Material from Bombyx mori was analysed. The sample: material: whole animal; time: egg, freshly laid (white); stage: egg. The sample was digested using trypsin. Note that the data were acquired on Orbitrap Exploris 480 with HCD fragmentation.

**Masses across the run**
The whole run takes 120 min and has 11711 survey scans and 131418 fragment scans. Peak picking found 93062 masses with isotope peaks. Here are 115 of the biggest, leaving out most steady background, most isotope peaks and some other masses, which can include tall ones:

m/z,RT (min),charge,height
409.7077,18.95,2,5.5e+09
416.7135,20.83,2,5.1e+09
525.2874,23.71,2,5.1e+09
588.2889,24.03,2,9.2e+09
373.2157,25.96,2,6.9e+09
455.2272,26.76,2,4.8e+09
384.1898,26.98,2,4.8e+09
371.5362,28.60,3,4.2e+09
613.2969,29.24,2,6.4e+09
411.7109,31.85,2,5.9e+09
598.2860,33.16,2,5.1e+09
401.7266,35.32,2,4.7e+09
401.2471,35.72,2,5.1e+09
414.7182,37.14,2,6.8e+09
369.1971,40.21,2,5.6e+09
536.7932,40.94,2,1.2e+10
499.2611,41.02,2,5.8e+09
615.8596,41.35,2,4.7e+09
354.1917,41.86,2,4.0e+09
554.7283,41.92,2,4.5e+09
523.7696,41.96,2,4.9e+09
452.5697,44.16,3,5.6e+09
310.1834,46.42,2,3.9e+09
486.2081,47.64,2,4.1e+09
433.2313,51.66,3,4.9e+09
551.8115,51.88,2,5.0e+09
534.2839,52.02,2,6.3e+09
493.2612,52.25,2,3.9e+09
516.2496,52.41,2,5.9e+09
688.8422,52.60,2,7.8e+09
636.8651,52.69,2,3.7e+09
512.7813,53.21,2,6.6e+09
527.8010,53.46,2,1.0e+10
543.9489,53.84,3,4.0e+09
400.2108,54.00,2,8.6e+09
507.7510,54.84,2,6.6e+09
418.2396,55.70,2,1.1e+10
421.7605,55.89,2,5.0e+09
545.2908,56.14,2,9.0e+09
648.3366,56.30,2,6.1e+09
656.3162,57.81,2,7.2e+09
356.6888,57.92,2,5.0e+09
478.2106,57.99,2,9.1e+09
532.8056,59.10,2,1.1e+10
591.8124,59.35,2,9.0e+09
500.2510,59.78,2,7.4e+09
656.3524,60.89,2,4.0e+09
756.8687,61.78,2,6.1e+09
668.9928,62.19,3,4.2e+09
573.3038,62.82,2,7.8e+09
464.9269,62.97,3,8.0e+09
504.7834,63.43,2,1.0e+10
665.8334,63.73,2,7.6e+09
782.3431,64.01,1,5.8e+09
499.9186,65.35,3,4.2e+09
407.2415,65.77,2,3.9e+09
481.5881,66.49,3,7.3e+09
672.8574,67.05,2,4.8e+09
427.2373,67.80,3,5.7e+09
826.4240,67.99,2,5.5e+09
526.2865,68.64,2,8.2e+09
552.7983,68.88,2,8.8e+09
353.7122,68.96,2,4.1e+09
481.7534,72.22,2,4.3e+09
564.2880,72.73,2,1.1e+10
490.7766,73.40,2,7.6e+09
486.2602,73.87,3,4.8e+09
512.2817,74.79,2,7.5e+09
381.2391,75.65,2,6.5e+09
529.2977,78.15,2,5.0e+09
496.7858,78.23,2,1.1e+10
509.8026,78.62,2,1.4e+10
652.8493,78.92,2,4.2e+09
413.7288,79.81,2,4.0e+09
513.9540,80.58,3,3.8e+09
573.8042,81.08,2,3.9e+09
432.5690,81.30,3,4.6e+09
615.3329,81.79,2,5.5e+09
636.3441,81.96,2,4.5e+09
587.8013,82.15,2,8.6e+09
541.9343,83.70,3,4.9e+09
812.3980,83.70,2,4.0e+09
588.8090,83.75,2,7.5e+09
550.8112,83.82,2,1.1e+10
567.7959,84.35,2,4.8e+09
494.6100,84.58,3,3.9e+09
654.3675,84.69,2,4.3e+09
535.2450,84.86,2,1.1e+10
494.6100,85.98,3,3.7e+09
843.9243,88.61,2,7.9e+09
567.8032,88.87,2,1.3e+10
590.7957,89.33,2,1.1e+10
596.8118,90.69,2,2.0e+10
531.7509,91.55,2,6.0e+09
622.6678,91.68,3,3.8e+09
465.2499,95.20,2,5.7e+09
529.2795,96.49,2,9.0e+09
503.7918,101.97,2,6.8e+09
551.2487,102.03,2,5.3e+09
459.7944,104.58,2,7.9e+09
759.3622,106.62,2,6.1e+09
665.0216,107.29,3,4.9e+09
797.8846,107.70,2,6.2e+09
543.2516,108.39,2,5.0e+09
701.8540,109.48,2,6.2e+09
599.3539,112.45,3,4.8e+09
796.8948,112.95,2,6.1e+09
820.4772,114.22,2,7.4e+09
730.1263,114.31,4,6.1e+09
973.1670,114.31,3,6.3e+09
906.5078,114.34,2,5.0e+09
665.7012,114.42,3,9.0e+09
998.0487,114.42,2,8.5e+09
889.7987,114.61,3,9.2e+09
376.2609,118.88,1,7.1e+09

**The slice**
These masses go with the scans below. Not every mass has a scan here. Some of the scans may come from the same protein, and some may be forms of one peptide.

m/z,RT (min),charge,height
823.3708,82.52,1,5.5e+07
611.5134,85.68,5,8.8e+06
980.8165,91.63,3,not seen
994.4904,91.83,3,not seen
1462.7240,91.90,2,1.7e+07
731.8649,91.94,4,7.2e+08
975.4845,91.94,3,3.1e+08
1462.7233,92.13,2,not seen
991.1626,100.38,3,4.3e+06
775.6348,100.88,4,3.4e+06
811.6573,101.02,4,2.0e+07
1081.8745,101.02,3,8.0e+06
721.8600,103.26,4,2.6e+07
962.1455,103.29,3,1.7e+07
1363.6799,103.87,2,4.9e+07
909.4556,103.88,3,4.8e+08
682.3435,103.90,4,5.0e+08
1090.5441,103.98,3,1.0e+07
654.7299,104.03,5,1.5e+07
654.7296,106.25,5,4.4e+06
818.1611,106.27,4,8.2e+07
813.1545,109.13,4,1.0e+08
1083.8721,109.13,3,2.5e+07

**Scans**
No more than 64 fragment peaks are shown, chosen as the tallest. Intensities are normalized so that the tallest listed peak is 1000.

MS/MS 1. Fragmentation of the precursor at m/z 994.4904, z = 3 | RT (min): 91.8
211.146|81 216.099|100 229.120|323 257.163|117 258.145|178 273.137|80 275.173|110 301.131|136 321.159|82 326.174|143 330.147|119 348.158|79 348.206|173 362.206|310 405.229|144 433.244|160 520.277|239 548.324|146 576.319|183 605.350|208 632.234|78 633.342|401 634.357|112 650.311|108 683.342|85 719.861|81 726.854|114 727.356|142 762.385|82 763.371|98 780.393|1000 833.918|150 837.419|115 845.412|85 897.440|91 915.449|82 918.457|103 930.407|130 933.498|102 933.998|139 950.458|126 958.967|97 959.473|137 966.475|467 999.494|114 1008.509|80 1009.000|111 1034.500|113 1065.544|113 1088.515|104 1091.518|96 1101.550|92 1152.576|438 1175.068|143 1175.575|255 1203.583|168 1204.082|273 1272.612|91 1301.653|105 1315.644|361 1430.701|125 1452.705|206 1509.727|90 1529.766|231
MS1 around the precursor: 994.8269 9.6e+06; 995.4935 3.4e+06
Proposed sequence: VEPLH(+57.02)PDQDQTLVHYSVWPYSASQK
Est. probability: 60%
Competing matches: VEPLHPD(+57.02)QDQTLVHYSVWPYSASQK (10%)
Protein: Vitellogenin (VG, Q27309), if the peptide is right
Annotation, taking the likeliest candidate: 211.146 [PL internal], 216.099 [SQ internal], 229.120 [b2], 257.163 [y2-18], 258.145 [y2-17], 273.137 [HY-28 internal], 275.173 [y2], 301.131 [HY internal], 326.174 [b3], 330.147 [PYS-18 internal], 348.158 [PYS internal], 362.206 [y3], 405.229 [PLH(+57.02) internal], 433.244 [y4], 520.277 [y5], 633.342 [b5], 650.311 [b11-18^2], 683.342 [y6], 726.854 [y12^2], 727.356 [y12^2 isotope], 762.385 [y7-18], 763.371 [y7-17], 780.393 [y7], 833.918 [b14^2], 845.412 [b7], 915.449 [b15^2], 918.457 [y23^3], 950.458 [b16-17^2], 958.967 [b16^2], 959.473 [b16^2 isotope], 966.475 [y8], 999.494 [b17-18^2], 1008.509 [b17^2], 1065.544 [y9], 1088.515 [b9], 1101.550 [b18^2], 1152.576 [y10], 1175.068 [y20^2], 1175.575 [y20^2 isotope], 1315.644 [y11], 1430.701 [b12], 1452.705 [y12], 1529.766 [b13]

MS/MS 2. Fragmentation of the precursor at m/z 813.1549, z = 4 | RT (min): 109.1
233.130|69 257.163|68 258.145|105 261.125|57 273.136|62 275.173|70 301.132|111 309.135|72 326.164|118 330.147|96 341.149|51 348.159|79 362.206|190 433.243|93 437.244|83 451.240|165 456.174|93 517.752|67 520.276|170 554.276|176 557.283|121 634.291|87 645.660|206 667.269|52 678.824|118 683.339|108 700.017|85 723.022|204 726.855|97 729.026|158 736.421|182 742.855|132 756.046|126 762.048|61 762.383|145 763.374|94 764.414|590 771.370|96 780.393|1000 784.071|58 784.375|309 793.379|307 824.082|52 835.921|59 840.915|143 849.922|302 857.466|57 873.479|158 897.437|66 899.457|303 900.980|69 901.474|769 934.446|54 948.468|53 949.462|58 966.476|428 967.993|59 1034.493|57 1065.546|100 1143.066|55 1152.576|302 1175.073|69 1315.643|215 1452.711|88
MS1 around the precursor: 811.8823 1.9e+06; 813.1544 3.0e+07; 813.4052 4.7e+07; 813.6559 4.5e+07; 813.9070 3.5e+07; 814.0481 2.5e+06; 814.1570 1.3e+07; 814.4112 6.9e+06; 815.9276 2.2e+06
Proposed sequence: FRVEPLHPDQDQTLVHYSVWPYSASQK, carrying a sodium ion in place of a proton (+21.982 Da) at an undetermined site
Est. probability: 90%
Competing matches: none found
Protein: Vitellogenin (VG, Q27309)
Annotation: 233.130 [PY-28 internal], 257.163 [y2-18], 258.145 [y2-17], 261.125 [PY internal], 273.136 [HY-28 internal], 275.173 [y2], 301.132 [HY internal], 326.164 [b5^2], 330.147 [VE(+21.98)P-18 internal], 341.149 [PDQ internal], 348.159 [VE(+21.98)P internal], 362.206 [y3], 433.243 [y4], 451.240 [b7^2], 456.174 [PDQD internal], 520.276 [y5], 554.276 [b4], 557.283 [b9^2], 634.291 [PYSASQ internal], 645.660 [b16^3], 678.824 [b11^2], 683.339 [y6], 700.017 [b17^3], 726.855 [y12^2], 729.026 [b18^3], 736.421 [a6], 742.855 [b12^2], 762.048 [b19^3], 762.383 [y7-18], 763.374 [y7-17], 764.414 [b6], 780.393 [y7], 784.375 [b13-18^2], 793.379 [b13^2], 824.082 [b20^3], 840.915 [b14-18^2], 849.922 [b14^2], 873.479 [a7], 899.457 [b15^2], 901.474 [b7], 948.468 [y8-18], 966.476 [y8], 967.993 [b16^2], 1065.546 [y9], 1152.576 [y10], 1175.073 [y20^2], 1315.643 [y11], 1452.711 [y12]

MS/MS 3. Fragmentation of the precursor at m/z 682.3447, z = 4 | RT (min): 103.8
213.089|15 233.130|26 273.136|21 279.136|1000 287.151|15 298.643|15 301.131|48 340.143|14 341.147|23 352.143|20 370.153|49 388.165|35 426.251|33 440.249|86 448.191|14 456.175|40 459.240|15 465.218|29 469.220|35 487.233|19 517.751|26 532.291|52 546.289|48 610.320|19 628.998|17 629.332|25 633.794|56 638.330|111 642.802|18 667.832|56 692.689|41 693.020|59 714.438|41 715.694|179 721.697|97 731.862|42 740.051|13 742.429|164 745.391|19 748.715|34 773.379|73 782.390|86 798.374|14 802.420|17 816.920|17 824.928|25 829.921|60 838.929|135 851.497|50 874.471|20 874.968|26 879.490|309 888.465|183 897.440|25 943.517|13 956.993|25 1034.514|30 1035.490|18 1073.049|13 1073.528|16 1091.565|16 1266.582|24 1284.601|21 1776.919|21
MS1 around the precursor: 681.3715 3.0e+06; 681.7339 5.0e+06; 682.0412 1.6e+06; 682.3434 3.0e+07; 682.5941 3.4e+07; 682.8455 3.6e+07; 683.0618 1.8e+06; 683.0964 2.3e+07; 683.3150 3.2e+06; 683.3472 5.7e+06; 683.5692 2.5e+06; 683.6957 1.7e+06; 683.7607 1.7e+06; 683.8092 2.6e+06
Proposed sequence: FRVEPLHPDQDQTLVHYSVWPY
Est. probability: 99%
Competing matches: none found
Protein: Vitellogenin (VG, Q27309)
Annotation: 213.089 [PD internal], 273.136 [HY-28 internal], 279.136 [y2], 287.151 [b2-17], 301.131 [HY internal], 341.147 [PDQ internal], 370.153 [HYS-18 internal], 388.165 [HYS internal], 440.249 [b7^2], 456.175 [PDQD internal], 465.218 [y3], 487.233 [VHYS internal], 532.291 [b4], 546.289 [b9^2], 610.320 [b10^2], 638.330 [b16^3], 667.832 [b11^2], 692.689 [b17^3], 693.020 [b17^3 isotope], 714.438 [a6], 721.697 [b18^3], 731.862 [b12^2], 742.429 [b6], 773.379 [b13-18^2], 782.390 [b13^2], 829.921 [b14-18^2], 838.929 [b14^2], 851.497 [a7], 879.490 [b7], 888.465 [b15^2], 956.993 [b16^2], 1073.528 [b18-17^2], 1091.565 [b9]

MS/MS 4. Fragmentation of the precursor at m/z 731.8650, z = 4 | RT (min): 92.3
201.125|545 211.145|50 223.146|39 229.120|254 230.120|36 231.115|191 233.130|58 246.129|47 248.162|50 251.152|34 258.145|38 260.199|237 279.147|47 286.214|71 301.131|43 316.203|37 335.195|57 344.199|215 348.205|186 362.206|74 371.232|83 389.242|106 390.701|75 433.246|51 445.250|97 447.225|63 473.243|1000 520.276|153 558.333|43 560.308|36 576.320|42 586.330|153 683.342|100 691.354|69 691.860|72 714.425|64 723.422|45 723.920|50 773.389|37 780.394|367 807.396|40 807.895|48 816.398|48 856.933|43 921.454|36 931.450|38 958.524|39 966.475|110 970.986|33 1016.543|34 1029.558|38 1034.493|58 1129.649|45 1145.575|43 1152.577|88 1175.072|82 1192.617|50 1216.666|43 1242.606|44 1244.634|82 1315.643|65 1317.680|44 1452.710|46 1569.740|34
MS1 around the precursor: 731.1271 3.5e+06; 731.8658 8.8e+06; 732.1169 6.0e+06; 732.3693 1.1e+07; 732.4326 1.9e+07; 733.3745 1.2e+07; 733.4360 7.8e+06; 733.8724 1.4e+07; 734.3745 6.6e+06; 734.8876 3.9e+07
Compared with scan 2, this peptide measures about 325.16 Da lighter. Shared peaks include scan 2's y5, y6, y7, y8, y10, y11, y12 and y20^2. Moved by the same mass: scan 2's b4 to 229.120 (b2 here), b7 to 576.320 (b5 here).
Proposed sequence: VEPLHPDQDQTLVHYSVWPYSASQK
Est. probability: 90%
Competing matches: none found
Protein: Vitellogenin (VG, Q27309)
Annotation: 201.125 [a2], 229.120 [b2], 258.145 [y2-17], 344.199 [y3-18], 348.205 [PLH internal], 362.206 [y3], 390.701 [y7^2], 433.246 [y4], 520.276 [y5], 576.320 [b5], 683.342 [y6], 780.394 [y7], 921.454 [b16-18^2], 966.475 [y8], 970.986 [b17-18^2], 1152.577 [y10], 1175.072 [y20^2], 1315.643 [y11], 1452.710 [y12]

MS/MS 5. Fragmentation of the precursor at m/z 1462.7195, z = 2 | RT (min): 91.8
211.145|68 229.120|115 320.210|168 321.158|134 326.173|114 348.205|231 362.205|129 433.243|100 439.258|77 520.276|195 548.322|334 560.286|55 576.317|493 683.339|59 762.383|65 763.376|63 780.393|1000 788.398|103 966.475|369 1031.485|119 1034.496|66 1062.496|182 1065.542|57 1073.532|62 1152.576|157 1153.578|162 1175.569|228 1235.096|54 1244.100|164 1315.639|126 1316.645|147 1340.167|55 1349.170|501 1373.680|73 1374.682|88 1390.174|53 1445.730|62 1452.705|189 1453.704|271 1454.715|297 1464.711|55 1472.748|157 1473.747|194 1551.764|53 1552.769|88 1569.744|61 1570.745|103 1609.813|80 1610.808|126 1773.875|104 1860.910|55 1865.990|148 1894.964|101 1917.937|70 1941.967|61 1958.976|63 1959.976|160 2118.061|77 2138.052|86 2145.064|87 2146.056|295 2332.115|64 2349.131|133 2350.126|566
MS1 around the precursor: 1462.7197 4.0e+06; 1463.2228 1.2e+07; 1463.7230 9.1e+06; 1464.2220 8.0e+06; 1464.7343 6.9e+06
The same neutral mass as scan 4, at another charge and at about the same time. Recurring here: scan 4's y4, y5, y6, y7, y8, y10, y11 and y12.
Proposed sequence: VEPLHPDQDQTLVHYSVWPYSASQK
Est. probability: 99%
Competing matches: none found
Protein: Vitellogenin (VG, Q27309)
Annotation: 211.145 [PL internal], 229.120 [b2], 326.173 [b3], 348.205 [PLH internal], 362.205 [y3], 433.243 [y4], 439.258 [b4], 520.276 [y5], 548.322 [a5], 560.286 [PLHPD internal], 576.317 [b5], 683.339 [y6], 762.383 [y7-18], 780.393 [y7], 788.398 [b7], 966.475 [y8], 1031.485 [b9], 1065.542 [y9], 1152.576 [y10], 1153.578 [y10 isotope], 1235.096 [y21-17^2], 1315.639 [y11], 1316.645 [b23-18^2], 1373.680 [b12], 1374.682 [b12 isotope], 1452.705 [y12], 1453.704 [y12 isotope], 1454.715 [y12 2nd isotope], 1472.748 [b13], 1473.747 [b13 isotope], 1551.764 [y13], 1552.769 [y13 isotope], 1609.813 [b14], 1610.808 [b14 isotope], 1958.976 [b17], 2145.064 [b18], 2332.115 [y20-17], 2349.131 [y20]

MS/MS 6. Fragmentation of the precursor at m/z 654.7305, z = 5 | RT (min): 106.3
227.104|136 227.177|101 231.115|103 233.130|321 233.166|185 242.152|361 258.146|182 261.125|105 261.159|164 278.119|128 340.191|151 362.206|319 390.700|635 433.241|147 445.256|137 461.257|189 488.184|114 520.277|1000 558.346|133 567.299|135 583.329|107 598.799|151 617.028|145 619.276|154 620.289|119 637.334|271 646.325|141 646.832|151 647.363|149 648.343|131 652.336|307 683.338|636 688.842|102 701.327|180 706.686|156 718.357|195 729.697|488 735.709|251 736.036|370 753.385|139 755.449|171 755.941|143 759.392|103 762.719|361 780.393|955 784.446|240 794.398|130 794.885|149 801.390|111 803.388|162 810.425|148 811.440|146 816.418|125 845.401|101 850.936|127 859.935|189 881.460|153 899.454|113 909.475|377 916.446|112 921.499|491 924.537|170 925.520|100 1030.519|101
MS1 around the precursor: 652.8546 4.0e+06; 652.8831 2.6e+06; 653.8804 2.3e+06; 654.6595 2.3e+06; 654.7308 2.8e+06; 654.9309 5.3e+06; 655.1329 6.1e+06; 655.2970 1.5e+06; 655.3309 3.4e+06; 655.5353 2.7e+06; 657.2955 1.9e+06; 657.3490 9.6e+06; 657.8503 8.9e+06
Against scan 2, the neutral mass is about 20.03 Da heavier. Recurring here: scan 2's y3, y4, y5, y6 and y7. Shifted by that mass, divided by the ion's charge: scan 2's b6 to 784.446, b7 to 921.499, b7^2 to 461.257, b9^2 to 567.299, b11^2 to 688.842.
Proposed sequence: (+42.01)-FRVEPLHPDQDQTLVHYSVWPYSASQK
Est. probability: 80%
Competing matches: none found
Protein: Vitellogenin (VG, Q27309), if the peptide is right
Annotation: 227.104 [EP internal], 233.130 [PY-28 internal], 258.146 [y2-17], 261.125 [PY internal], 340.191 [b8^3], 362.206 [y3], 390.700 [y7^2], 433.241 [y4], 445.256 [b3], 461.257 [b7^2], 520.277 [y5], 567.299 [b9^2], 652.336 [b16^3], 683.338 [y6], 688.842 [b11^2], 706.686 [b17^3], 735.709 [b18^3], 736.036 [b18^3 isotope], 780.393 [y7], 784.446 [b6], 794.398 [b13-18^2], 794.885 [b13-17^2], 803.388 [b13^2], 850.936 [b14-18^2], 859.935 [b14^2], 899.454 [y23^3], 909.475 [b15^2], 921.499 [b7]

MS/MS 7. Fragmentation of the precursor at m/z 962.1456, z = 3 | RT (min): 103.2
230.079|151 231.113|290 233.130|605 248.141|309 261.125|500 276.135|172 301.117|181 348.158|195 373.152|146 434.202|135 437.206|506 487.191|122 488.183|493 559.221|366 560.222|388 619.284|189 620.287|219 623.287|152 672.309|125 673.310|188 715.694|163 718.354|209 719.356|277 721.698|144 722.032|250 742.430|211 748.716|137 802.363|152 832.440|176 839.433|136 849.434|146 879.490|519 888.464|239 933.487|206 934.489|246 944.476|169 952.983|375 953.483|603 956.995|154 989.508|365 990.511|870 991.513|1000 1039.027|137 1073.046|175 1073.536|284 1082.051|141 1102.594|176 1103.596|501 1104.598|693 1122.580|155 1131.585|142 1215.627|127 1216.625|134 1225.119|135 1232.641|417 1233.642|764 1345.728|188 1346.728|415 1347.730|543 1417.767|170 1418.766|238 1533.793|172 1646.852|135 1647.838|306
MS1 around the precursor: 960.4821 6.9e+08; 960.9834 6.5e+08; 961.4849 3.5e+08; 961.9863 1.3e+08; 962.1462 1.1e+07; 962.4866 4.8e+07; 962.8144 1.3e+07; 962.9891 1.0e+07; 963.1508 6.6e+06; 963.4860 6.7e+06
Against scan 3, this peptide measures about 158.07 Da heavier. Recurring here: that scan's b6, b7, b15^2 and b16^2. Moved by the same mass: that scan's y2 to 437.206 (y4 here), y3 to 623.287 (y5 here).
Proposed sequence: FRVEPLHPDQDQTLVHYSVWPYSA
Est. probability: 90%
Competing matches: none found
Protein: Vitellogenin (VG, Q27309)
Annotation: 437.206 [y4], 623.287 [y5], 742.430 [b6], 879.490 [b7], 888.464 [b15^2], 956.995 [b16^2], 1073.046 [b18-18^2], 1073.536 [b18-17^2], 1082.051 [b18^2], 1122.580 [b19-18^2], 1131.585 [b19^2]

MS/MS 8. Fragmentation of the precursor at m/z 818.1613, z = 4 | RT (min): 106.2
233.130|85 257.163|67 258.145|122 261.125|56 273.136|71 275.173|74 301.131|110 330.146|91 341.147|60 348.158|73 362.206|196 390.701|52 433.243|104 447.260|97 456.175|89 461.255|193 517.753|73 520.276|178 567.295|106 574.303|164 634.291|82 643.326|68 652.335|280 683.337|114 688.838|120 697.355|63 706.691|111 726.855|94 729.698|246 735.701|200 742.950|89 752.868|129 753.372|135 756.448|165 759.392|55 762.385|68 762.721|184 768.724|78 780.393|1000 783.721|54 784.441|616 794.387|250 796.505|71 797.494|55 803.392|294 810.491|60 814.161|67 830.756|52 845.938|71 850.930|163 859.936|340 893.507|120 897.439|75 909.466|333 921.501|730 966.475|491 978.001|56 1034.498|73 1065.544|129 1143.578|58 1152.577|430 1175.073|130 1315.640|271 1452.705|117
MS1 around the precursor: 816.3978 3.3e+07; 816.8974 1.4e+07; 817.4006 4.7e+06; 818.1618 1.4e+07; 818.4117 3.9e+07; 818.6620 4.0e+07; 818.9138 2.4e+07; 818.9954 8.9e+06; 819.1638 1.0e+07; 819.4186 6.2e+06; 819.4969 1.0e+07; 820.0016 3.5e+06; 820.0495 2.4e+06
Against scan 2, this peptide measures about 20.03 Da heavier. Shared peaks include that scan's y7, y8, y9, y10, y11, y12, y12^2 and y20^2. Moved by the same mass, divided by the ion's charge: that scan's b4 to 574.303, b6 to 784.441, b7 to 921.501, b7^2 to 461.255, b9^2 to 567.295.
Proposed sequence: (+42.01)-FRVEPLHPDQDQTLVHYSVWPYSASQK
Est. probability: 70%
Competing matches: none found
Protein: Vitellogenin (VG, Q27309), if the peptide is right
Annotation: 233.130 [PY-28 internal], 257.163 [y2-18], 258.145 [y2-17], 261.125 [PY internal], 273.136 [HY-28 internal], 275.173 [y2], 301.131 [HY internal], 330.146 [PYS-18 internal], 341.147 [PDQ internal], 348.158 [PYS internal], 362.206 [y3], 390.701 [y7^2], 433.243 [y4], 456.175 [PDQD internal], 461.255 [b7^2], 520.276 [y5], 567.295 [b9^2], 574.303 [b4], 634.291 [PYSASQ internal], 652.335 [b16^3], 683.337 [y6], 688.838 [b11^2], 706.691 [b17^3], 726.855 [y12^2], 735.701 [b18^3], 752.868 [b12^2], 753.372 [b12^2 isotope], 756.448 [a6], 762.385 [y7-18], 768.724 [b19^3], 780.393 [y7], 783.721 [y20^3], 784.441 [b6], 794.387 [b13-18^2], 803.392 [b13^2], 830.756 [b20^3], 850.930 [b14-18^2], 859.936 [b14^2], 893.507 [a7], 909.466 [b15^2], 921.501 [b7], 966.475 [y8], 978.001 [b16^2], 1065.544 [y9], 1143.578 [b19-18^2], 1152.577 [y10], 1175.073 [y20^2], 1315.640 [y11], 1452.705 [y12]

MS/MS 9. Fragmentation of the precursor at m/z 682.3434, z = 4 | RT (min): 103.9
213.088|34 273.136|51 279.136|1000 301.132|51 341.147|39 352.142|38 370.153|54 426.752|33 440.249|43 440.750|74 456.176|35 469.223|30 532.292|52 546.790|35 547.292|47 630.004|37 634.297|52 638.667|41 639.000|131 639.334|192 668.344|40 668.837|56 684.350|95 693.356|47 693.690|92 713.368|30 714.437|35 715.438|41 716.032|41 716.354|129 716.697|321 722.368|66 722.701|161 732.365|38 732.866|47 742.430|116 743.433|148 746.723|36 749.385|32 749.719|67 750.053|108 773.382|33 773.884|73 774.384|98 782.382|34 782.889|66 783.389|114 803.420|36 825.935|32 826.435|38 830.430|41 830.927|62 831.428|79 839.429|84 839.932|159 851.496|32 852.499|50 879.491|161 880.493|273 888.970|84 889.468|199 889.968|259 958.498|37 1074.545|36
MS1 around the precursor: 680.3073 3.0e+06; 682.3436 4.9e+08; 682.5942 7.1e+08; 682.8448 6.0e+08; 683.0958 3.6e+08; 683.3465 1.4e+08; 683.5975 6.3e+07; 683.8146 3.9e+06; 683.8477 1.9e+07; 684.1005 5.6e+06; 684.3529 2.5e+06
The same precursor as scan 3 and at about the same time. Recurring here: that scan's b4, b6, b7, b7^2, b13^2 and y2.
Proposed sequence: FRVEPLHPDQDQTLVHYSVWPY
Est. probability: 60%
Competing matches: none found
Protein: Vitellogenin (VG, Q27309), if the peptide is right
Annotation: 279.136 [y2], 341.147 [PDQ internal], 440.249 [b7^2], 456.176 [PDQD internal], 532.292 [b4], 714.437 [a6], 732.365 [y18^3], 742.430 [b6], 773.382 [b13-18^2], 782.382 [b13^2], 851.496 [a7], 879.491 [b7], 1074.545 [b9-17]

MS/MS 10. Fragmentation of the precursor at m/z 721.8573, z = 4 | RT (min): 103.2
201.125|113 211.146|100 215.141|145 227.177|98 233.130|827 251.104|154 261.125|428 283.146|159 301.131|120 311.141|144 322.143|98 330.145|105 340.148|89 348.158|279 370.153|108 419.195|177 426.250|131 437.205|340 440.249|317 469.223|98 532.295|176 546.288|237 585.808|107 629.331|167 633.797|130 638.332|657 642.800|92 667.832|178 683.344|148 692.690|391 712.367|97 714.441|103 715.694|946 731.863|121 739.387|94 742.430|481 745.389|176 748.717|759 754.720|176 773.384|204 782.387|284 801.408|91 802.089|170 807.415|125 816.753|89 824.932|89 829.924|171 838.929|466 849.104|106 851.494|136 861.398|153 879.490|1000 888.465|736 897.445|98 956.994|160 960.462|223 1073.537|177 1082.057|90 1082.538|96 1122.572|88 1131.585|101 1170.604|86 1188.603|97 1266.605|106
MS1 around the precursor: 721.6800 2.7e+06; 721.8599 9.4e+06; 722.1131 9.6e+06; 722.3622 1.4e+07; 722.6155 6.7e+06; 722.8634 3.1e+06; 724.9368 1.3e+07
The same neutral mass as scan 7, in a different charge state and at about the same time. Recurring here: that scan's b6, b7, b15^2, b16^2, b18^2, b19^2 and y4.
Proposed sequence: FRVEPLHPDQDQTLVHYSVWPYSA
Est. probability: 99%
Competing matches: none found
Protein: Vitellogenin (VG, Q27309)
Annotation: 211.146 [PL internal], 215.141 [TL internal], 233.130 [PY-28 internal], 251.104 [YS internal], 261.125 [PY internal], 301.131 [HY internal], 322.143 [y3-18], 330.145 [PYS-18 internal], 340.148 [y3], 348.158 [PYS internal], 419.195 [y4-18], 437.205 [y4], 440.249 [b7^2], 532.295 [b4], 546.288 [b9^2], 638.332 [b16^3], 667.832 [b11^2], 692.690 [b17^3], 731.863 [b12^2], 742.430 [b6], 754.720 [b19^3], 773.384 [b13-18^2], 782.387 [b13^2], 816.753 [b20^3], 829.924 [b14-18^2], 838.929 [b14^2], 849.104 [b21^3], 851.494 [a7], 879.490 [b7], 888.465 [b15^2], 897.445 [y15^2], 956.994 [b16^2], 1073.537 [b18-17^2], 1082.057 [b18^2], 1122.572 [b19-18^2], 1131.585 [b19^2]

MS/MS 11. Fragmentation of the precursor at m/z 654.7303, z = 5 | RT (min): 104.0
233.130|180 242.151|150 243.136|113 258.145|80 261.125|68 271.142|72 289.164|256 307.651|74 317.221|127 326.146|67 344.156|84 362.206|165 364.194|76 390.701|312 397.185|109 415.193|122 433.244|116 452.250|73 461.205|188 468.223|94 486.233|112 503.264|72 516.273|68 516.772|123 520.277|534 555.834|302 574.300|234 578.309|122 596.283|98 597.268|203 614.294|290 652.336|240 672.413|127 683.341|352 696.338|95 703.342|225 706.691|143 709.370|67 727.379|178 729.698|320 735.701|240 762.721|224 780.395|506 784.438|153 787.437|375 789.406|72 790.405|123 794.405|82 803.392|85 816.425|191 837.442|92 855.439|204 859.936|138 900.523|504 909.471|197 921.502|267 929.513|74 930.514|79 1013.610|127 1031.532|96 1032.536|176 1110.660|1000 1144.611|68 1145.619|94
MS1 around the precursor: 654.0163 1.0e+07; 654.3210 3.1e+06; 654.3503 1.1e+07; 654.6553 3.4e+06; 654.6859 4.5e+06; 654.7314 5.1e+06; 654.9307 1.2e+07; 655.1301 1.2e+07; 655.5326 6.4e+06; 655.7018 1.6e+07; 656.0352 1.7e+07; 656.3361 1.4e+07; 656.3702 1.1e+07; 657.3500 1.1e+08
Compared with scan 2, the neutral mass is about 20.02 Da heavier. Shared peaks include scan 2's y3, y4, y5, y6 and y7. Moved by the same mass, divided by the ion's charge: scan 2's b4 to 574.300, b6 to 784.438, b7 to 921.502, b13^2 to 803.392, b14^2 to 859.936.
Proposed sequence: (+42.01)-FRVEPLHPDQDQTLVHYSVWPYSASQK
Est. probability: 75%
Competing matches: none found
Protein: Vitellogenin (VG, Q27309), if the peptide is right
Annotation: 258.145 [y2-17], 362.206 [y3], 390.701 [y7^2], 433.244 [y4], 452.250 [b7-18^2], 520.277 [y5], 574.300 [b4], 652.336 [b16^3], 683.341 [y6], 706.691 [b17^3], 735.701 [b18^3], 780.395 [y7], 784.438 [b6], 803.392 [b13^2], 859.936 [b14^2], 909.471 [b15^2], 921.502 [b7]

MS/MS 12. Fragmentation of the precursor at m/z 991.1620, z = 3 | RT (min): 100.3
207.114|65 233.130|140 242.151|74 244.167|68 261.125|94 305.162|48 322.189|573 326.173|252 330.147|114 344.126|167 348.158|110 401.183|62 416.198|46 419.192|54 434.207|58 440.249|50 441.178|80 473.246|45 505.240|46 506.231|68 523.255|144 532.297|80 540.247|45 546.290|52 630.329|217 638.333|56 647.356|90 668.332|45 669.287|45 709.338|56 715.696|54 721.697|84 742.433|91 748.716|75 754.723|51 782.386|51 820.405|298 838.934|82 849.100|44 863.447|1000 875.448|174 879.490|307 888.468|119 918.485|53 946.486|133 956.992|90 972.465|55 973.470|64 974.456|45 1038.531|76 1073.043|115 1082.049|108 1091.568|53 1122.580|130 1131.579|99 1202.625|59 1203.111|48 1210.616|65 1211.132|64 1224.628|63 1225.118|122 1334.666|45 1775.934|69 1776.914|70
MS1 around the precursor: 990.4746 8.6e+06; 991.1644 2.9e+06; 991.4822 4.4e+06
Compared with scan 7, the neutral mass is about 87.05 Da heavier. The peaks in common include scan 7's b6, b7, b15^2, b16^2, b18^2 and b19^2.
Proposed sequence: FRVEPLHPDQDQTLVHYSVWPYSAS
Est. probability: 90%
Competing matches: none found
Protein: Vitellogenin (VG, Q27309)
Annotation: 326.173 [VEP internal], 330.147 [PYS-18 internal], 348.158 [PYS internal], 440.249 [b7^2], 506.231 [y5-18], 532.297 [b4], 546.290 [b9^2], 742.433 [b6], 782.386 [b13^2], 838.934 [b14^2], 879.490 [b7], 888.468 [b15^2], 956.992 [b16^2], 1038.531 [b17^2], 1073.043 [b18-18^2], 1082.049 [b18^2], 1091.568 [b9], 1122.580 [b19-18^2], 1131.579 [b19^2], 1202.625 [b10-17], 1224.628 [b20^2], 1334.666 [b11], 1775.934 [b15]

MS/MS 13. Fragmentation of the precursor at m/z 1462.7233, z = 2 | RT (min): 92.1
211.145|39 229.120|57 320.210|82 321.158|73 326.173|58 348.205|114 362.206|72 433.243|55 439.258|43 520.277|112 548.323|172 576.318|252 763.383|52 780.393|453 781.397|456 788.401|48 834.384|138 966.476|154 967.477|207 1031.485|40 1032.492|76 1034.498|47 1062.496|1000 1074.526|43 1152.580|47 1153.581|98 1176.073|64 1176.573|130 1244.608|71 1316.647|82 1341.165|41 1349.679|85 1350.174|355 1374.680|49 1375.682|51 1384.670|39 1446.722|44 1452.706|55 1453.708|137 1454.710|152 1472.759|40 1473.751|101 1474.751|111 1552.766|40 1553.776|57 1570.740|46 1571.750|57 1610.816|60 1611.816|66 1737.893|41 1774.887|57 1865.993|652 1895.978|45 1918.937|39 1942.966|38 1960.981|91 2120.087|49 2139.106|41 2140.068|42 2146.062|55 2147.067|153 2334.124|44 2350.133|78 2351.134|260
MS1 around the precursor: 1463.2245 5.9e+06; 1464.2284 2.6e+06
Same neutral mass as scan 4, in a different charge state and at about the same time. Recurring here: that scan's b5, y3, y4, y5, y7, y8, y10 and y12.
Proposed sequence: VEPLHPDQDQTLVHYSVWPYSASQK
Est. probability: 99%
Competing matches: none found
Protein: Vitellogenin (VG, Q27309)
Annotation: 229.120 [b2], 326.173 [b3], 348.205 [PLH internal], 362.206 [y3], 433.243 [y4], 439.258 [b4], 520.277 [y5], 548.323 [a5], 576.318 [b5], 780.393 [y7], 781.397 [y7 isotope], 788.401 [b7], 966.476 [y8], 1031.485 [b9], 1152.580 [y10], 1316.647 [b23-18^2], 1452.706 [y12], 1453.708 [p-18^2], 1472.759 [b13]

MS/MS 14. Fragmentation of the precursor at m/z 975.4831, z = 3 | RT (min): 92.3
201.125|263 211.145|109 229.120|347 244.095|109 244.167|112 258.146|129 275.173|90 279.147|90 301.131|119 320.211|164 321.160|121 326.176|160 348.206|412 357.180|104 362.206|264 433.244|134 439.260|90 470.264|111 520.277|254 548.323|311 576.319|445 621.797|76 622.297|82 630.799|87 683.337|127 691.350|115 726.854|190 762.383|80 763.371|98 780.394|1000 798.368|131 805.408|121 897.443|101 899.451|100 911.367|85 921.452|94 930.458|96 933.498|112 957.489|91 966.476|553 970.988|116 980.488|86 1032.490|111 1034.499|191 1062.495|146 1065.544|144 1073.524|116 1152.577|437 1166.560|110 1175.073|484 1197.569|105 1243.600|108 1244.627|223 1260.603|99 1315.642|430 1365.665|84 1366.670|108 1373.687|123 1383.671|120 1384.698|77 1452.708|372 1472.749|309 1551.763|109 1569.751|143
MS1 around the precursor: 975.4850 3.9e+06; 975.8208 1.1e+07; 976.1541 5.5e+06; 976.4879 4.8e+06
The same neutral mass as scan 5, at another charge and at about the same time. The peaks in common include scan 5's y6, y7, y8, y9, y10, y11, y12 and y13.
Proposed sequence: VEPLHPDQDQTLVHYSVWPYSASQK
Est. probability: 99%
Competing matches: none found
Protein: Vitellogenin (VG, Q27309)
Annotation: 201.125 [a2], 211.145 [PL internal], 229.120 [b2], 244.095 [DQ internal], 258.146 [y2-17], 275.173 [y2], 301.131 [HY internal], 326.176 [b3], 348.206 [PLH internal], 362.206 [y3], 433.244 [y4], 439.260 [b4], 520.277 [y5], 548.323 [a5], 576.319 [b5], 621.797 [b11-18^2], 622.297 [b11-18^2 isotope], 630.799 [b11^2], 683.337 [y6], 726.854 [y12^2], 762.383 [y7-18], 763.371 [y7-17], 780.394 [y7], 805.408 [b14^2], 899.451 [y23^3], 921.452 [b16-18^2], 930.458 [b16^2], 966.476 [y8], 970.988 [b17-18^2], 1065.544 [y9], 1152.577 [y10], 1166.560 [y20-17^2], 1175.073 [y20^2], 1243.600 [y21^2], 1260.603 [b11], 1315.642 [y11], 1373.687 [b12], 1452.708 [y12], 1472.749 [b13], 1551.763 [y13]

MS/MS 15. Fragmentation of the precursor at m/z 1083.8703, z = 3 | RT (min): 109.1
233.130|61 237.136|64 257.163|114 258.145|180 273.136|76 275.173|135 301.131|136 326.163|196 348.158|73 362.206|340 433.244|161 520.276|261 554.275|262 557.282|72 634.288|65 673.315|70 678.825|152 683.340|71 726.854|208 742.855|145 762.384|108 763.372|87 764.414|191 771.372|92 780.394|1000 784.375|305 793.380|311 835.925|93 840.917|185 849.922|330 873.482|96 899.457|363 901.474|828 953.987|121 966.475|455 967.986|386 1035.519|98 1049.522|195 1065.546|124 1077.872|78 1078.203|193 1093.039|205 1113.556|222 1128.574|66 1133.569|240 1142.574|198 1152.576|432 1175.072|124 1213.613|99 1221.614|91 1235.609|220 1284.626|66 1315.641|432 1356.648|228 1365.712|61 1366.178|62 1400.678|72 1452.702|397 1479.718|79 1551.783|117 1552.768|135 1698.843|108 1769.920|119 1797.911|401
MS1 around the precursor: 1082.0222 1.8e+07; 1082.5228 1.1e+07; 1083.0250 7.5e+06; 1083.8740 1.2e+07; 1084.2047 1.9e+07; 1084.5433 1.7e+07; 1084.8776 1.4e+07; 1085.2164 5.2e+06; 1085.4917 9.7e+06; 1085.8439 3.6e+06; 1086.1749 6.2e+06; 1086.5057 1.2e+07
The same neutral mass as scan 2, in a different charge state and at about the same time. Shared peaks include scan 2's y7, y8, y9, y10, y11, y12, y12^2 and y20^2.
Proposed sequence: FRVEPLHPDQDQTLVHYSVWPYSASQK plus a sodium ion in place of a proton (+21.982 Da), site not determined
Est. probability: 90%
Competing matches: none found
Protein: Vitellogenin (VG, Q27309)
Annotation: 237.136 [VH internal], 257.163 [y2-18], 258.145 [y2-17], 273.136 [HY-28 internal], 275.173 [y2], 301.131 [HY internal], 326.163 [b5^2], 348.158 [VE(+21.98)P internal], 362.206 [y3], 433.244 [y4], 520.276 [y5], 554.275 [b4], 557.282 [b9^2], 634.288 [PYSASQ internal], 678.825 [b11^2], 683.340 [y6], 726.854 [y12^2], 742.855 [b12^2], 762.384 [y7-18], 763.372 [y7-17], 764.414 [b6], 780.394 [y7], 784.375 [b13-18^2], 793.380 [b13^2], 840.917 [b14-18^2], 849.922 [b14^2], 873.482 [a7], 899.457 [b15^2], 901.474 [b7], 966.475 [y8], 967.986 [b16^2], 1049.522 [b17^2], 1065.546 [y9], 1077.872 [p-18^3], 1078.203 [p-17^3], 1093.039 [b18^2], 1113.556 [b9], 1133.569 [b19-18^2], 1142.574 [b19^2], 1152.576 [y10], 1175.072 [y20^2], 1235.609 [b20^2], 1315.641 [y11], 1356.648 [b11], 1400.678 [b23-17^2], 1452.702 [y12], 1479.718 [b25-17^2], 1551.783 [y13], 1698.843 [b14], 1769.920 [a15], 1797.911 [b15]

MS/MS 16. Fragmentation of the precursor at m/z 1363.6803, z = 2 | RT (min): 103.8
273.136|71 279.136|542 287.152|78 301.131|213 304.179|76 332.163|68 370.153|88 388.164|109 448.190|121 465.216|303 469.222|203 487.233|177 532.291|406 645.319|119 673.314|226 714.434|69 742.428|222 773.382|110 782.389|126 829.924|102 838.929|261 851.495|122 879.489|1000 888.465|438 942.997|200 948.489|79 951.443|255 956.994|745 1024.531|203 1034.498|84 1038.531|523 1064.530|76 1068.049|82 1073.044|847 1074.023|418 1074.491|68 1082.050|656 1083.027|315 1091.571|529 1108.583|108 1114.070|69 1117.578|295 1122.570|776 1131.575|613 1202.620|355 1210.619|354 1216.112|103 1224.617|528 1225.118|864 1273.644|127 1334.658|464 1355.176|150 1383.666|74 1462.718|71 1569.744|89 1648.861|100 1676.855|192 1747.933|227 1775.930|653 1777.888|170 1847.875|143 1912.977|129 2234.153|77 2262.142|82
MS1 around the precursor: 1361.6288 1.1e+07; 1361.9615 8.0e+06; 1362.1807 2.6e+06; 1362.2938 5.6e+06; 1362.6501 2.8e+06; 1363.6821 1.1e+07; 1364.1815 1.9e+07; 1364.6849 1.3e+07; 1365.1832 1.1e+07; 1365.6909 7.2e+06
The same neutral mass as scan 3, at another charge and at about the same time. Recurring here: that scan's b7, b9, b13^2, b14^2, b15^2, b16^2, y2 and y3.
Proposed sequence: FRVEPLHPDQDQTLVHYSVWPY
Est. probability: 99%
Competing matches: none found
Protein: Vitellogenin (VG, Q27309)
Annotation: 273.136 [HY-28 internal], 279.136 [y2], 287.152 [b2-17], 301.131 [HY internal], 304.179 [b2], 370.153 [HYS-18 internal], 388.164 [HYS internal], 465.216 [y3], 487.233 [VHYS internal], 532.291 [b4], 714.434 [a6], 742.428 [b6], 773.382 [b13-18^2], 782.389 [b13^2], 829.924 [b14-18^2], 838.929 [b14^2], 851.495 [a7], 879.489 [b7], 888.465 [b15^2], 948.489 [b16-17^2], 951.443 [y7], 956.994 [b16^2], 1038.531 [b17^2], 1073.044 [b18-18^2], 1082.050 [b18^2], 1091.571 [b9], 1122.570 [b19-18^2], 1131.575 [b19^2], 1216.112 [b20-17^2], 1224.617 [b20^2], 1225.118 [b20^2 isotope], 1334.658 [b11], 1355.176 [p-17^2], 1462.718 [b12], 1648.861 [a14], 1676.855 [b14], 1747.933 [a15], 1775.930 [b15], 1847.875 [y15], 1912.977 [b16], 2234.153 [a19], 2262.142 [b19]

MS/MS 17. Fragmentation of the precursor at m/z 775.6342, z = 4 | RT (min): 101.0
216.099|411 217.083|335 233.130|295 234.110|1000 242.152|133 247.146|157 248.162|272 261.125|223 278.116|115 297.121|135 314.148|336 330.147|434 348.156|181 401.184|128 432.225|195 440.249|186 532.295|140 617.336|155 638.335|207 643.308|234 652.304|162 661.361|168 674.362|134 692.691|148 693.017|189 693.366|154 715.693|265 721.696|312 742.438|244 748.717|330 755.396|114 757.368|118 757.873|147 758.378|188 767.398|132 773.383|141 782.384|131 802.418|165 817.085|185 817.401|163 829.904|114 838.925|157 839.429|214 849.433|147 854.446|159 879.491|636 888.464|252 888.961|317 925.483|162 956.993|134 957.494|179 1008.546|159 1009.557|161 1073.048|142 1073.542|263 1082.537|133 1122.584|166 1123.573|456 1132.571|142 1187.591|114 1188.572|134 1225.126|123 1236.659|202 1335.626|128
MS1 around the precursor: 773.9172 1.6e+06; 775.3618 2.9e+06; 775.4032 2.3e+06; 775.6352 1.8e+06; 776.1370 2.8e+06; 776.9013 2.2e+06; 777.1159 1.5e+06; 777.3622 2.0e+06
Against scan 12, this peptide measures about 128.04 Da heavier. The peaks in common include that scan's b4, b6, b7, b7^2, b13^2, b14^2, b15^2 and b16^2.
Proposed sequence: FRVEPLHPDQDQTLVHYSVWPYSASQ
Est. probability: 90%
Competing matches: none found
Protein: Vitellogenin (VG, Q27309)
Annotation: 216.099 [y2-18], 217.083 [y2-17], 234.110 [y2], 330.147 [PYS-18 internal], 348.156 [PYS internal], 440.249 [b7^2], 532.295 [b4], 638.335 [b16^3], 652.304 [y6], 692.691 [b17^3], 721.696 [b18^3], 742.438 [b6], 773.383 [b13-18^2], 782.384 [b13^2], 838.925 [b14^2], 839.429 [b14^2 isotope], 879.491 [b7], 888.464 [b15^2], 888.961 [b15^2 isotope], 956.993 [b16^2], 957.494 [b16^2 isotope], 1073.048 [b18-18^2], 1073.542 [b9-18], 1122.584 [b19-18^2]

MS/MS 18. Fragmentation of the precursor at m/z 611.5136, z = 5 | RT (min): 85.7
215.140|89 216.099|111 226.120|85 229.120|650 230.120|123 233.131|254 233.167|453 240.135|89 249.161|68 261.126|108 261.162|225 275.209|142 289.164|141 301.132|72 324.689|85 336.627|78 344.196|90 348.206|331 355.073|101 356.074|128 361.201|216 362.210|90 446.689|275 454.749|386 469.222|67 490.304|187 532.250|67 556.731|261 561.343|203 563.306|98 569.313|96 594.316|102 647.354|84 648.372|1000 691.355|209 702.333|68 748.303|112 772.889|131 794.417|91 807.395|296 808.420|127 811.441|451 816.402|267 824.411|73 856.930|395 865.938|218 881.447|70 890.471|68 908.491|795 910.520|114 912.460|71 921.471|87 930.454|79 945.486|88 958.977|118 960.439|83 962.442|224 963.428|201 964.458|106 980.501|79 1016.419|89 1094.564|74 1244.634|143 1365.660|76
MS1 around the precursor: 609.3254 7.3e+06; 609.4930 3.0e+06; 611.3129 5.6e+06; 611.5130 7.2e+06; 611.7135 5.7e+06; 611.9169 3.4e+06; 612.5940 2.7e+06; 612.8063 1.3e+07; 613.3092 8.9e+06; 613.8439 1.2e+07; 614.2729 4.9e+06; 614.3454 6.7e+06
Proposed sequence: VEPLHPDQDQTLVHYSVWPYSASQKK selected as M+1
Est. probability: 90%
Competing matches: none found
Protein: Vitellogenin (VG, Q27309)
Annotation: 229.120 [b2], 275.209 [y2], 324.689 [y6^2], 344.196 [SQK internal], 348.206 [PLH internal], 454.749 [y8^2], 490.304 [y4], 561.343 [y5], 648.372 [y6], 794.417 [y7-17], 811.441 [y7], 890.471 [y8-18], 908.491 [y8], 930.454 [b16^2], 1094.564 [y9]

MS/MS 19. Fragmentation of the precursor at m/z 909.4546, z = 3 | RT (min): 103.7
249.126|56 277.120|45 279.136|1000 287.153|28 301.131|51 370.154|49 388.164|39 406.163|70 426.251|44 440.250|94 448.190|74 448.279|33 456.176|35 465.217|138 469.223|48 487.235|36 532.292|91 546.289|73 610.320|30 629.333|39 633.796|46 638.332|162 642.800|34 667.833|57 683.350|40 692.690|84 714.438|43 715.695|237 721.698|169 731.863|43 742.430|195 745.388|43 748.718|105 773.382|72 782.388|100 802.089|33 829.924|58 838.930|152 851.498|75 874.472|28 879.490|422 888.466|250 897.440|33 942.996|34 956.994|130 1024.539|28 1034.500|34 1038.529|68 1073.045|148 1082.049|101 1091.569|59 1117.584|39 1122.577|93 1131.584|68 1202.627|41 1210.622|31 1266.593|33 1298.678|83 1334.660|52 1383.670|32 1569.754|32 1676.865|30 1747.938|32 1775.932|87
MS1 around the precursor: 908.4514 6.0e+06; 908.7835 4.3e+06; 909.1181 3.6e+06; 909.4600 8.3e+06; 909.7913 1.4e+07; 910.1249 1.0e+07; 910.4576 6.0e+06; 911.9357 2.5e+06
The same neutral mass as scan 16, at another charge and at about the same time. Shared peaks include that scan's b15, b15^2, b16^2, b17^2, b18^2, b19^2, y2 and y3.
Proposed sequence: FRVEPLHPDQDQTLVHYSVWPY
Est. probability: 99%
Competing matches: none found
Protein: Vitellogenin (VG, Q27309)
Annotation: 279.136 [y2], 287.153 [b2-17], 301.131 [HY internal], 370.154 [HYS-18 internal], 388.164 [HYS internal], 440.250 [b7^2], 456.176 [PDQD internal], 465.217 [y3], 487.235 [VHYS internal], 532.292 [b4], 546.289 [b9^2], 610.320 [b10^2], 667.833 [b11^2], 714.438 [a6], 731.863 [b12^2], 742.430 [b6], 773.382 [b13-18^2], 782.388 [b13^2], 829.924 [b14-18^2], 838.930 [b14^2], 851.498 [a7], 879.490 [b7], 888.466 [b15^2], 956.994 [b16^2], 1038.529 [b17^2], 1073.045 [b18-18^2], 1082.049 [b18^2], 1091.569 [b9], 1122.577 [b19-18^2], 1131.584 [b19^2], 1334.660 [b11], 1676.865 [b14], 1747.938 [a15], 1775.932 [b15]

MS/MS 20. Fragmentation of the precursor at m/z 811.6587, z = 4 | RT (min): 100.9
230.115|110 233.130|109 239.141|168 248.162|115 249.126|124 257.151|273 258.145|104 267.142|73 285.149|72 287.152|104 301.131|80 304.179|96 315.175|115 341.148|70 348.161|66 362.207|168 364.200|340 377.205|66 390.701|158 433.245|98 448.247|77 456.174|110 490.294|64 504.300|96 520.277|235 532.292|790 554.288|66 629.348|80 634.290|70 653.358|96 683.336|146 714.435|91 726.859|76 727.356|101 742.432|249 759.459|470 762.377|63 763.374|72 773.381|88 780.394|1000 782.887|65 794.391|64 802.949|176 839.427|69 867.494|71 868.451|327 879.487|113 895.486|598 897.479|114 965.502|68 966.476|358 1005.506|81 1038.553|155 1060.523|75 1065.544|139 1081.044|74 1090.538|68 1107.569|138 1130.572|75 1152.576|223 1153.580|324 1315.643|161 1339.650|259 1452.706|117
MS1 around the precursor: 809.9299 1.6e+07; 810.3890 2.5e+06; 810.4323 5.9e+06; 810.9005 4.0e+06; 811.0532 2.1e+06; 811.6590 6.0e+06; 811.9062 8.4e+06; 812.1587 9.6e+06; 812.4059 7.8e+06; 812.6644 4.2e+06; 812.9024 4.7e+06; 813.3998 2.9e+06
Relative to scan 15, the neutral mass is about 5.98 Da lighter. Recurring here: that scan's y6, y7, y8, y9, y10, y11, y12 and y12^2. Shifted by that mass, divided by the ion's charge: scan 15's b7 to 895.486, b9 to 1107.569, b9^2 to 554.288.
Proposed sequence: FRVEPLH(+15.99)PDQDQTLVHYSVWPYSASQK
Est. probability: 90%
Competing matches: none found
Protein: Vitellogenin (VG, Q27309)
Annotation: 230.115 [QT internal], 258.145 [y2-17], 287.152 [b2-17], 301.131 [HY internal], 304.179 [b2], 315.175 [b5^2], 341.148 [PDQ internal], 348.161 [PYS internal], 362.207 [y3], 364.200 [PLH(+15.99) internal], 390.701 [y7^2], 433.245 [y4], 448.247 [b7^2], 456.174 [PDQD internal], 504.300 [a4], 520.277 [y5], 532.292 [b4], 554.288 [b9^2], 629.348 [b5], 634.290 [PYSASQ internal], 683.336 [y6], 714.435 [a6], 726.859 [y12^2], 727.356 [y12^2 isotope], 742.432 [b6], 762.377 [y7-18], 763.374 [y7-17], 780.394 [y7], 867.494 [a7], 895.486 [b7], 966.476 [y8], 1060.523 [y18-17^2], 1065.544 [y9], 1081.044 [b18-18^2], 1090.538 [b9-17], 1107.569 [b9], 1130.572 [b19-18^2], 1152.576 [y10], 1315.643 [y11], 1452.706 [y12]

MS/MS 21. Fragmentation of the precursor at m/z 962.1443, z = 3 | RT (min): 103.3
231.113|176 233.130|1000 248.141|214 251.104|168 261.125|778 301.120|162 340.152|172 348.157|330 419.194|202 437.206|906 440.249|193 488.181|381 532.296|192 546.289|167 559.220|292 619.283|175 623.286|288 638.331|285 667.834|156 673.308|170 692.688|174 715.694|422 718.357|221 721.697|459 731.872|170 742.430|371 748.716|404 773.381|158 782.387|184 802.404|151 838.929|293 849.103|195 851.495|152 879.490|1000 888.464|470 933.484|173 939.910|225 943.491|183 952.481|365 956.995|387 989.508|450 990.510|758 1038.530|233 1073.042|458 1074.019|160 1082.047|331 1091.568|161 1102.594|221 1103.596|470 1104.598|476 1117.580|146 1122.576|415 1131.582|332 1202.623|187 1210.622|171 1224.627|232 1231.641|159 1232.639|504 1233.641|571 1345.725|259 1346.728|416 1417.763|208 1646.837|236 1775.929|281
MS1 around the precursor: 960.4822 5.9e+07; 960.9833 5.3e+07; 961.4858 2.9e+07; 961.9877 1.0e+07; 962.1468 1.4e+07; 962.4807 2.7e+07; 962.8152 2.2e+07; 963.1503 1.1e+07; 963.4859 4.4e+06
The same precursor as scan 7 and at about the same time. Recurring here: that scan's b6, b7, b15^2, b16^2, b18^2, b19^2, y4 and y5.
Proposed sequence: FRVEPLHPDQDQTLVHYSVWPYSA
Est. probability: 99%
Competing matches: none found
Protein: Vitellogenin (VG, Q27309)
Annotation: 340.152 [y3], 348.157 [PYS internal], 419.194 [y4-18], 437.206 [y4], 440.249 [b7^2], 532.296 [b4], 546.289 [b9^2], 623.286 [y5], 667.834 [b11^2], 731.872 [b12^2], 742.430 [b6], 773.381 [b13-18^2], 782.387 [b13^2], 838.929 [b14^2], 851.495 [a7], 879.490 [b7], 888.464 [b15^2], 956.995 [b16^2], 1038.530 [b17^2], 1073.042 [b18-18^2], 1082.047 [b18^2], 1091.568 [b9], 1122.576 [b19-18^2], 1131.582 [b19^2], 1224.627 [b20^2], 1775.929 [b15]

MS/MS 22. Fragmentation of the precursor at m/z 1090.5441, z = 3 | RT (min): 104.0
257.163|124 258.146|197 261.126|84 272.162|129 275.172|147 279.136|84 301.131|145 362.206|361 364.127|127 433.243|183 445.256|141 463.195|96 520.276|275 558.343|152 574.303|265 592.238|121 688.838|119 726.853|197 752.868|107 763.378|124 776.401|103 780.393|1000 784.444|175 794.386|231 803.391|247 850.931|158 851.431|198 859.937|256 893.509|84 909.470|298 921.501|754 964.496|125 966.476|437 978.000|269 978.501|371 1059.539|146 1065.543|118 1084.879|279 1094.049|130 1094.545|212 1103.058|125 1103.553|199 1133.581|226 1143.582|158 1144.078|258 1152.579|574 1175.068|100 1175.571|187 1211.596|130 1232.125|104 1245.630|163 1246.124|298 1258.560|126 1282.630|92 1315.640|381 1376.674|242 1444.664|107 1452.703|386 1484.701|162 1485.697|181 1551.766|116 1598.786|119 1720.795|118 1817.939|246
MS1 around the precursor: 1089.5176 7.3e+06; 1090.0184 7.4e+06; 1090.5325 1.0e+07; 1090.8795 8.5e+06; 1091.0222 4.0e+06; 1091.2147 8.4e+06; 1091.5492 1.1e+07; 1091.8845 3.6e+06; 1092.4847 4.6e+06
Relative to scan 2, the neutral mass is about 20.02 Da heavier. The peaks in common include scan 2's y7, y8, y9, y10, y11, y12, y12^2 and y20^2. Moved by the same mass, divided by the ion's charge: scan 2's b4 to 574.303, b6 to 784.444, b7 to 921.501, b11^2 to 688.838, b12^2 to 752.868.
Proposed sequence: (+42.01)-FRVEPLHPDQDQTLVHYSVWPYSASQK
Est. probability: 65%
Competing matches: none found
Protein: Vitellogenin (VG, Q27309), if the peptide is right
Annotation: 257.163 [y2-18], 258.146 [y2-17], 261.126 [PY internal], 275.172 [y2], 301.131 [HY internal], 362.206 [y3], 433.243 [y4], 445.256 [b3], 520.276 [y5], 574.303 [b4], 688.838 [b11^2], 726.853 [y12^2], 752.868 [b12^2], 780.393 [y7], 784.444 [b6], 794.386 [b13-18^2], 803.391 [b13^2], 850.931 [b14-18^2], 851.431 [b14-18^2 isotope], 859.937 [b14^2], 893.509 [a7], 909.470 [b15^2], 921.501 [b7], 966.476 [y8], 978.000 [b16^2], 978.501 [b16^2 isotope], 1059.539 [b17^2], 1065.543 [y9], 1084.879 [p-17^3], 1094.049 [b18-18^2], 1094.545 [b18-17^2], 1103.058 [b18^2], 1103.553 [b18^2 isotope], 1133.581 [b9], 1143.582 [b19-18^2], 1144.078 [b19-17^2], 1152.579 [y10], 1175.068 [y20^2], 1175.571 [y20^2 isotope], 1245.630 [b20^2], 1246.124 [b20^2 isotope], 1315.640 [y11], 1376.674 [b11], 1452.703 [y12], 1551.766 [y13], 1817.939 [b15]

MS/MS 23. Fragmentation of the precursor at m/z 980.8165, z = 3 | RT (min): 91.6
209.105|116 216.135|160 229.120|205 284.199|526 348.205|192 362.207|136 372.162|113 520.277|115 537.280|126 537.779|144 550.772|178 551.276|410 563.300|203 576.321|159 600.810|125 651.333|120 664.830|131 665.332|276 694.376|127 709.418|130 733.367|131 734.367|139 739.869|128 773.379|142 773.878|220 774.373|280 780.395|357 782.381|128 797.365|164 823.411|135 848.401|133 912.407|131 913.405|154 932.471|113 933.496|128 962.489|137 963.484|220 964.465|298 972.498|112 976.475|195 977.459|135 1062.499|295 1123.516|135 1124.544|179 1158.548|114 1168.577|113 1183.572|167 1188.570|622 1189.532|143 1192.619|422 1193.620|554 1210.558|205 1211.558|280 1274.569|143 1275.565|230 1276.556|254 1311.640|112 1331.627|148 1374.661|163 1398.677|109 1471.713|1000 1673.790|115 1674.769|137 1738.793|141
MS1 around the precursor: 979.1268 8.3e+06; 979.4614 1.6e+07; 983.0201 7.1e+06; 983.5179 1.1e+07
Proposed sequence: VEPLHPDQDQTLVHYSVW(+15.99)PYSASQK
Est. probability: 40%
Competing matches: none found
Protein: Vitellogenin (VG, Q27309), if the peptide is right
Annotation: 229.120 [b2], 362.207 [y3], 520.277 [y5], 576.321 [b5], 665.332 [y6-18], 780.395 [y7], 964.465 [y8-18], 1168.577 [y10], 1331.627 [y11]

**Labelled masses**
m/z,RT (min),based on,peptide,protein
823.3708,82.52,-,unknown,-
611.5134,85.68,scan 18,VEPLHPDQDQTLVHYSVWPYSASQKK selected as M+1,VG
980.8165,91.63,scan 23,VEPLHPDQDQTLVHYSVW(+15.99)PYSASQK (only a guess),"VG, if the peptide is right"
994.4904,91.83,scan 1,VEPLH(+57.02)PDQDQTLVHYSVWPYSASQK (uncertain),"VG, if the peptide is right"
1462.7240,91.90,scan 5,VEPLHPDQDQTLVHYSVWPYSASQK,VG
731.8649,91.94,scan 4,VEPLHPDQDQTLVHYSVWPYSASQK,VG
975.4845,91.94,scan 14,VEPLHPDQDQTLVHYSVWPYSASQK,VG
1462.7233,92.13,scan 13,VEPLHPDQDQTLVHYSVWPYSASQK,VG
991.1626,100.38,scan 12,FRVEPLHPDQDQTLVHYSVWPYSAS,VG
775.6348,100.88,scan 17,FRVEPLHPDQDQTLVHYSVWPYSASQ,VG
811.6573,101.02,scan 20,FRVEPLH(+15.99)PDQDQTLVHYSVWPYSASQK,VG
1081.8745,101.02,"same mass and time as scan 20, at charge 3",FRVEPLH(+15.99)PDQDQTLVHYSVWPYSASQK,VG
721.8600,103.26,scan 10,FRVEPLHPDQDQTLVHYSVWPYSA,VG
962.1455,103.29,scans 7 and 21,FRVEPLHPDQDQTLVHYSVWPYSA,VG
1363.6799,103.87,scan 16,FRVEPLHPDQDQTLVHYSVWPY,VG
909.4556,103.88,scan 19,FRVEPLHPDQDQTLVHYSVWPY,VG
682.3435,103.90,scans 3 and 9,FRVEPLHPDQDQTLVHYSVWPY,VG
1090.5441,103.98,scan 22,(+42.01)-FRVEPLHPDQDQTLVHYSVWPYSASQK (uncertain),"VG, if the peptide is right"
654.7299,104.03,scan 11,(+42.01)-FRVEPLHPDQDQTLVHYSVWPYSASQK (uncertain),"VG, if the peptide is right"
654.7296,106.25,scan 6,(+42.01)-FRVEPLHPDQDQTLVHYSVWPYSASQK (uncertain),"VG, if the peptide is right"
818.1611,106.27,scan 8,(+42.01)-FRVEPLHPDQDQTLVHYSVWPYSASQK (uncertain),"VG, if the peptide is right"
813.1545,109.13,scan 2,FRVEPLHPDQDQTLVHYSVWPYSASQK with a sodium ion in place of a proton (+21.982 Da); the site is not settled,VG
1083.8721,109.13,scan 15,"FRVEPLHPDQDQTLVHYSVWPYSASQK and a sodium ion in place of a proton (+21.982 Da), position not fixed by the fragments",VG

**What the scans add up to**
- Scans 2, 3, 4, 5, 7, 10, 12, 13, 14, 15, 16, 17, 18, 19, 20 and 21: 7 peptides of Vitellogenin (VG, Q27309). These scans cover residues 1031-1058 of its 1782 residues. Scans 1, 6, 8, 9, 11, 22 and 23 may belong here too.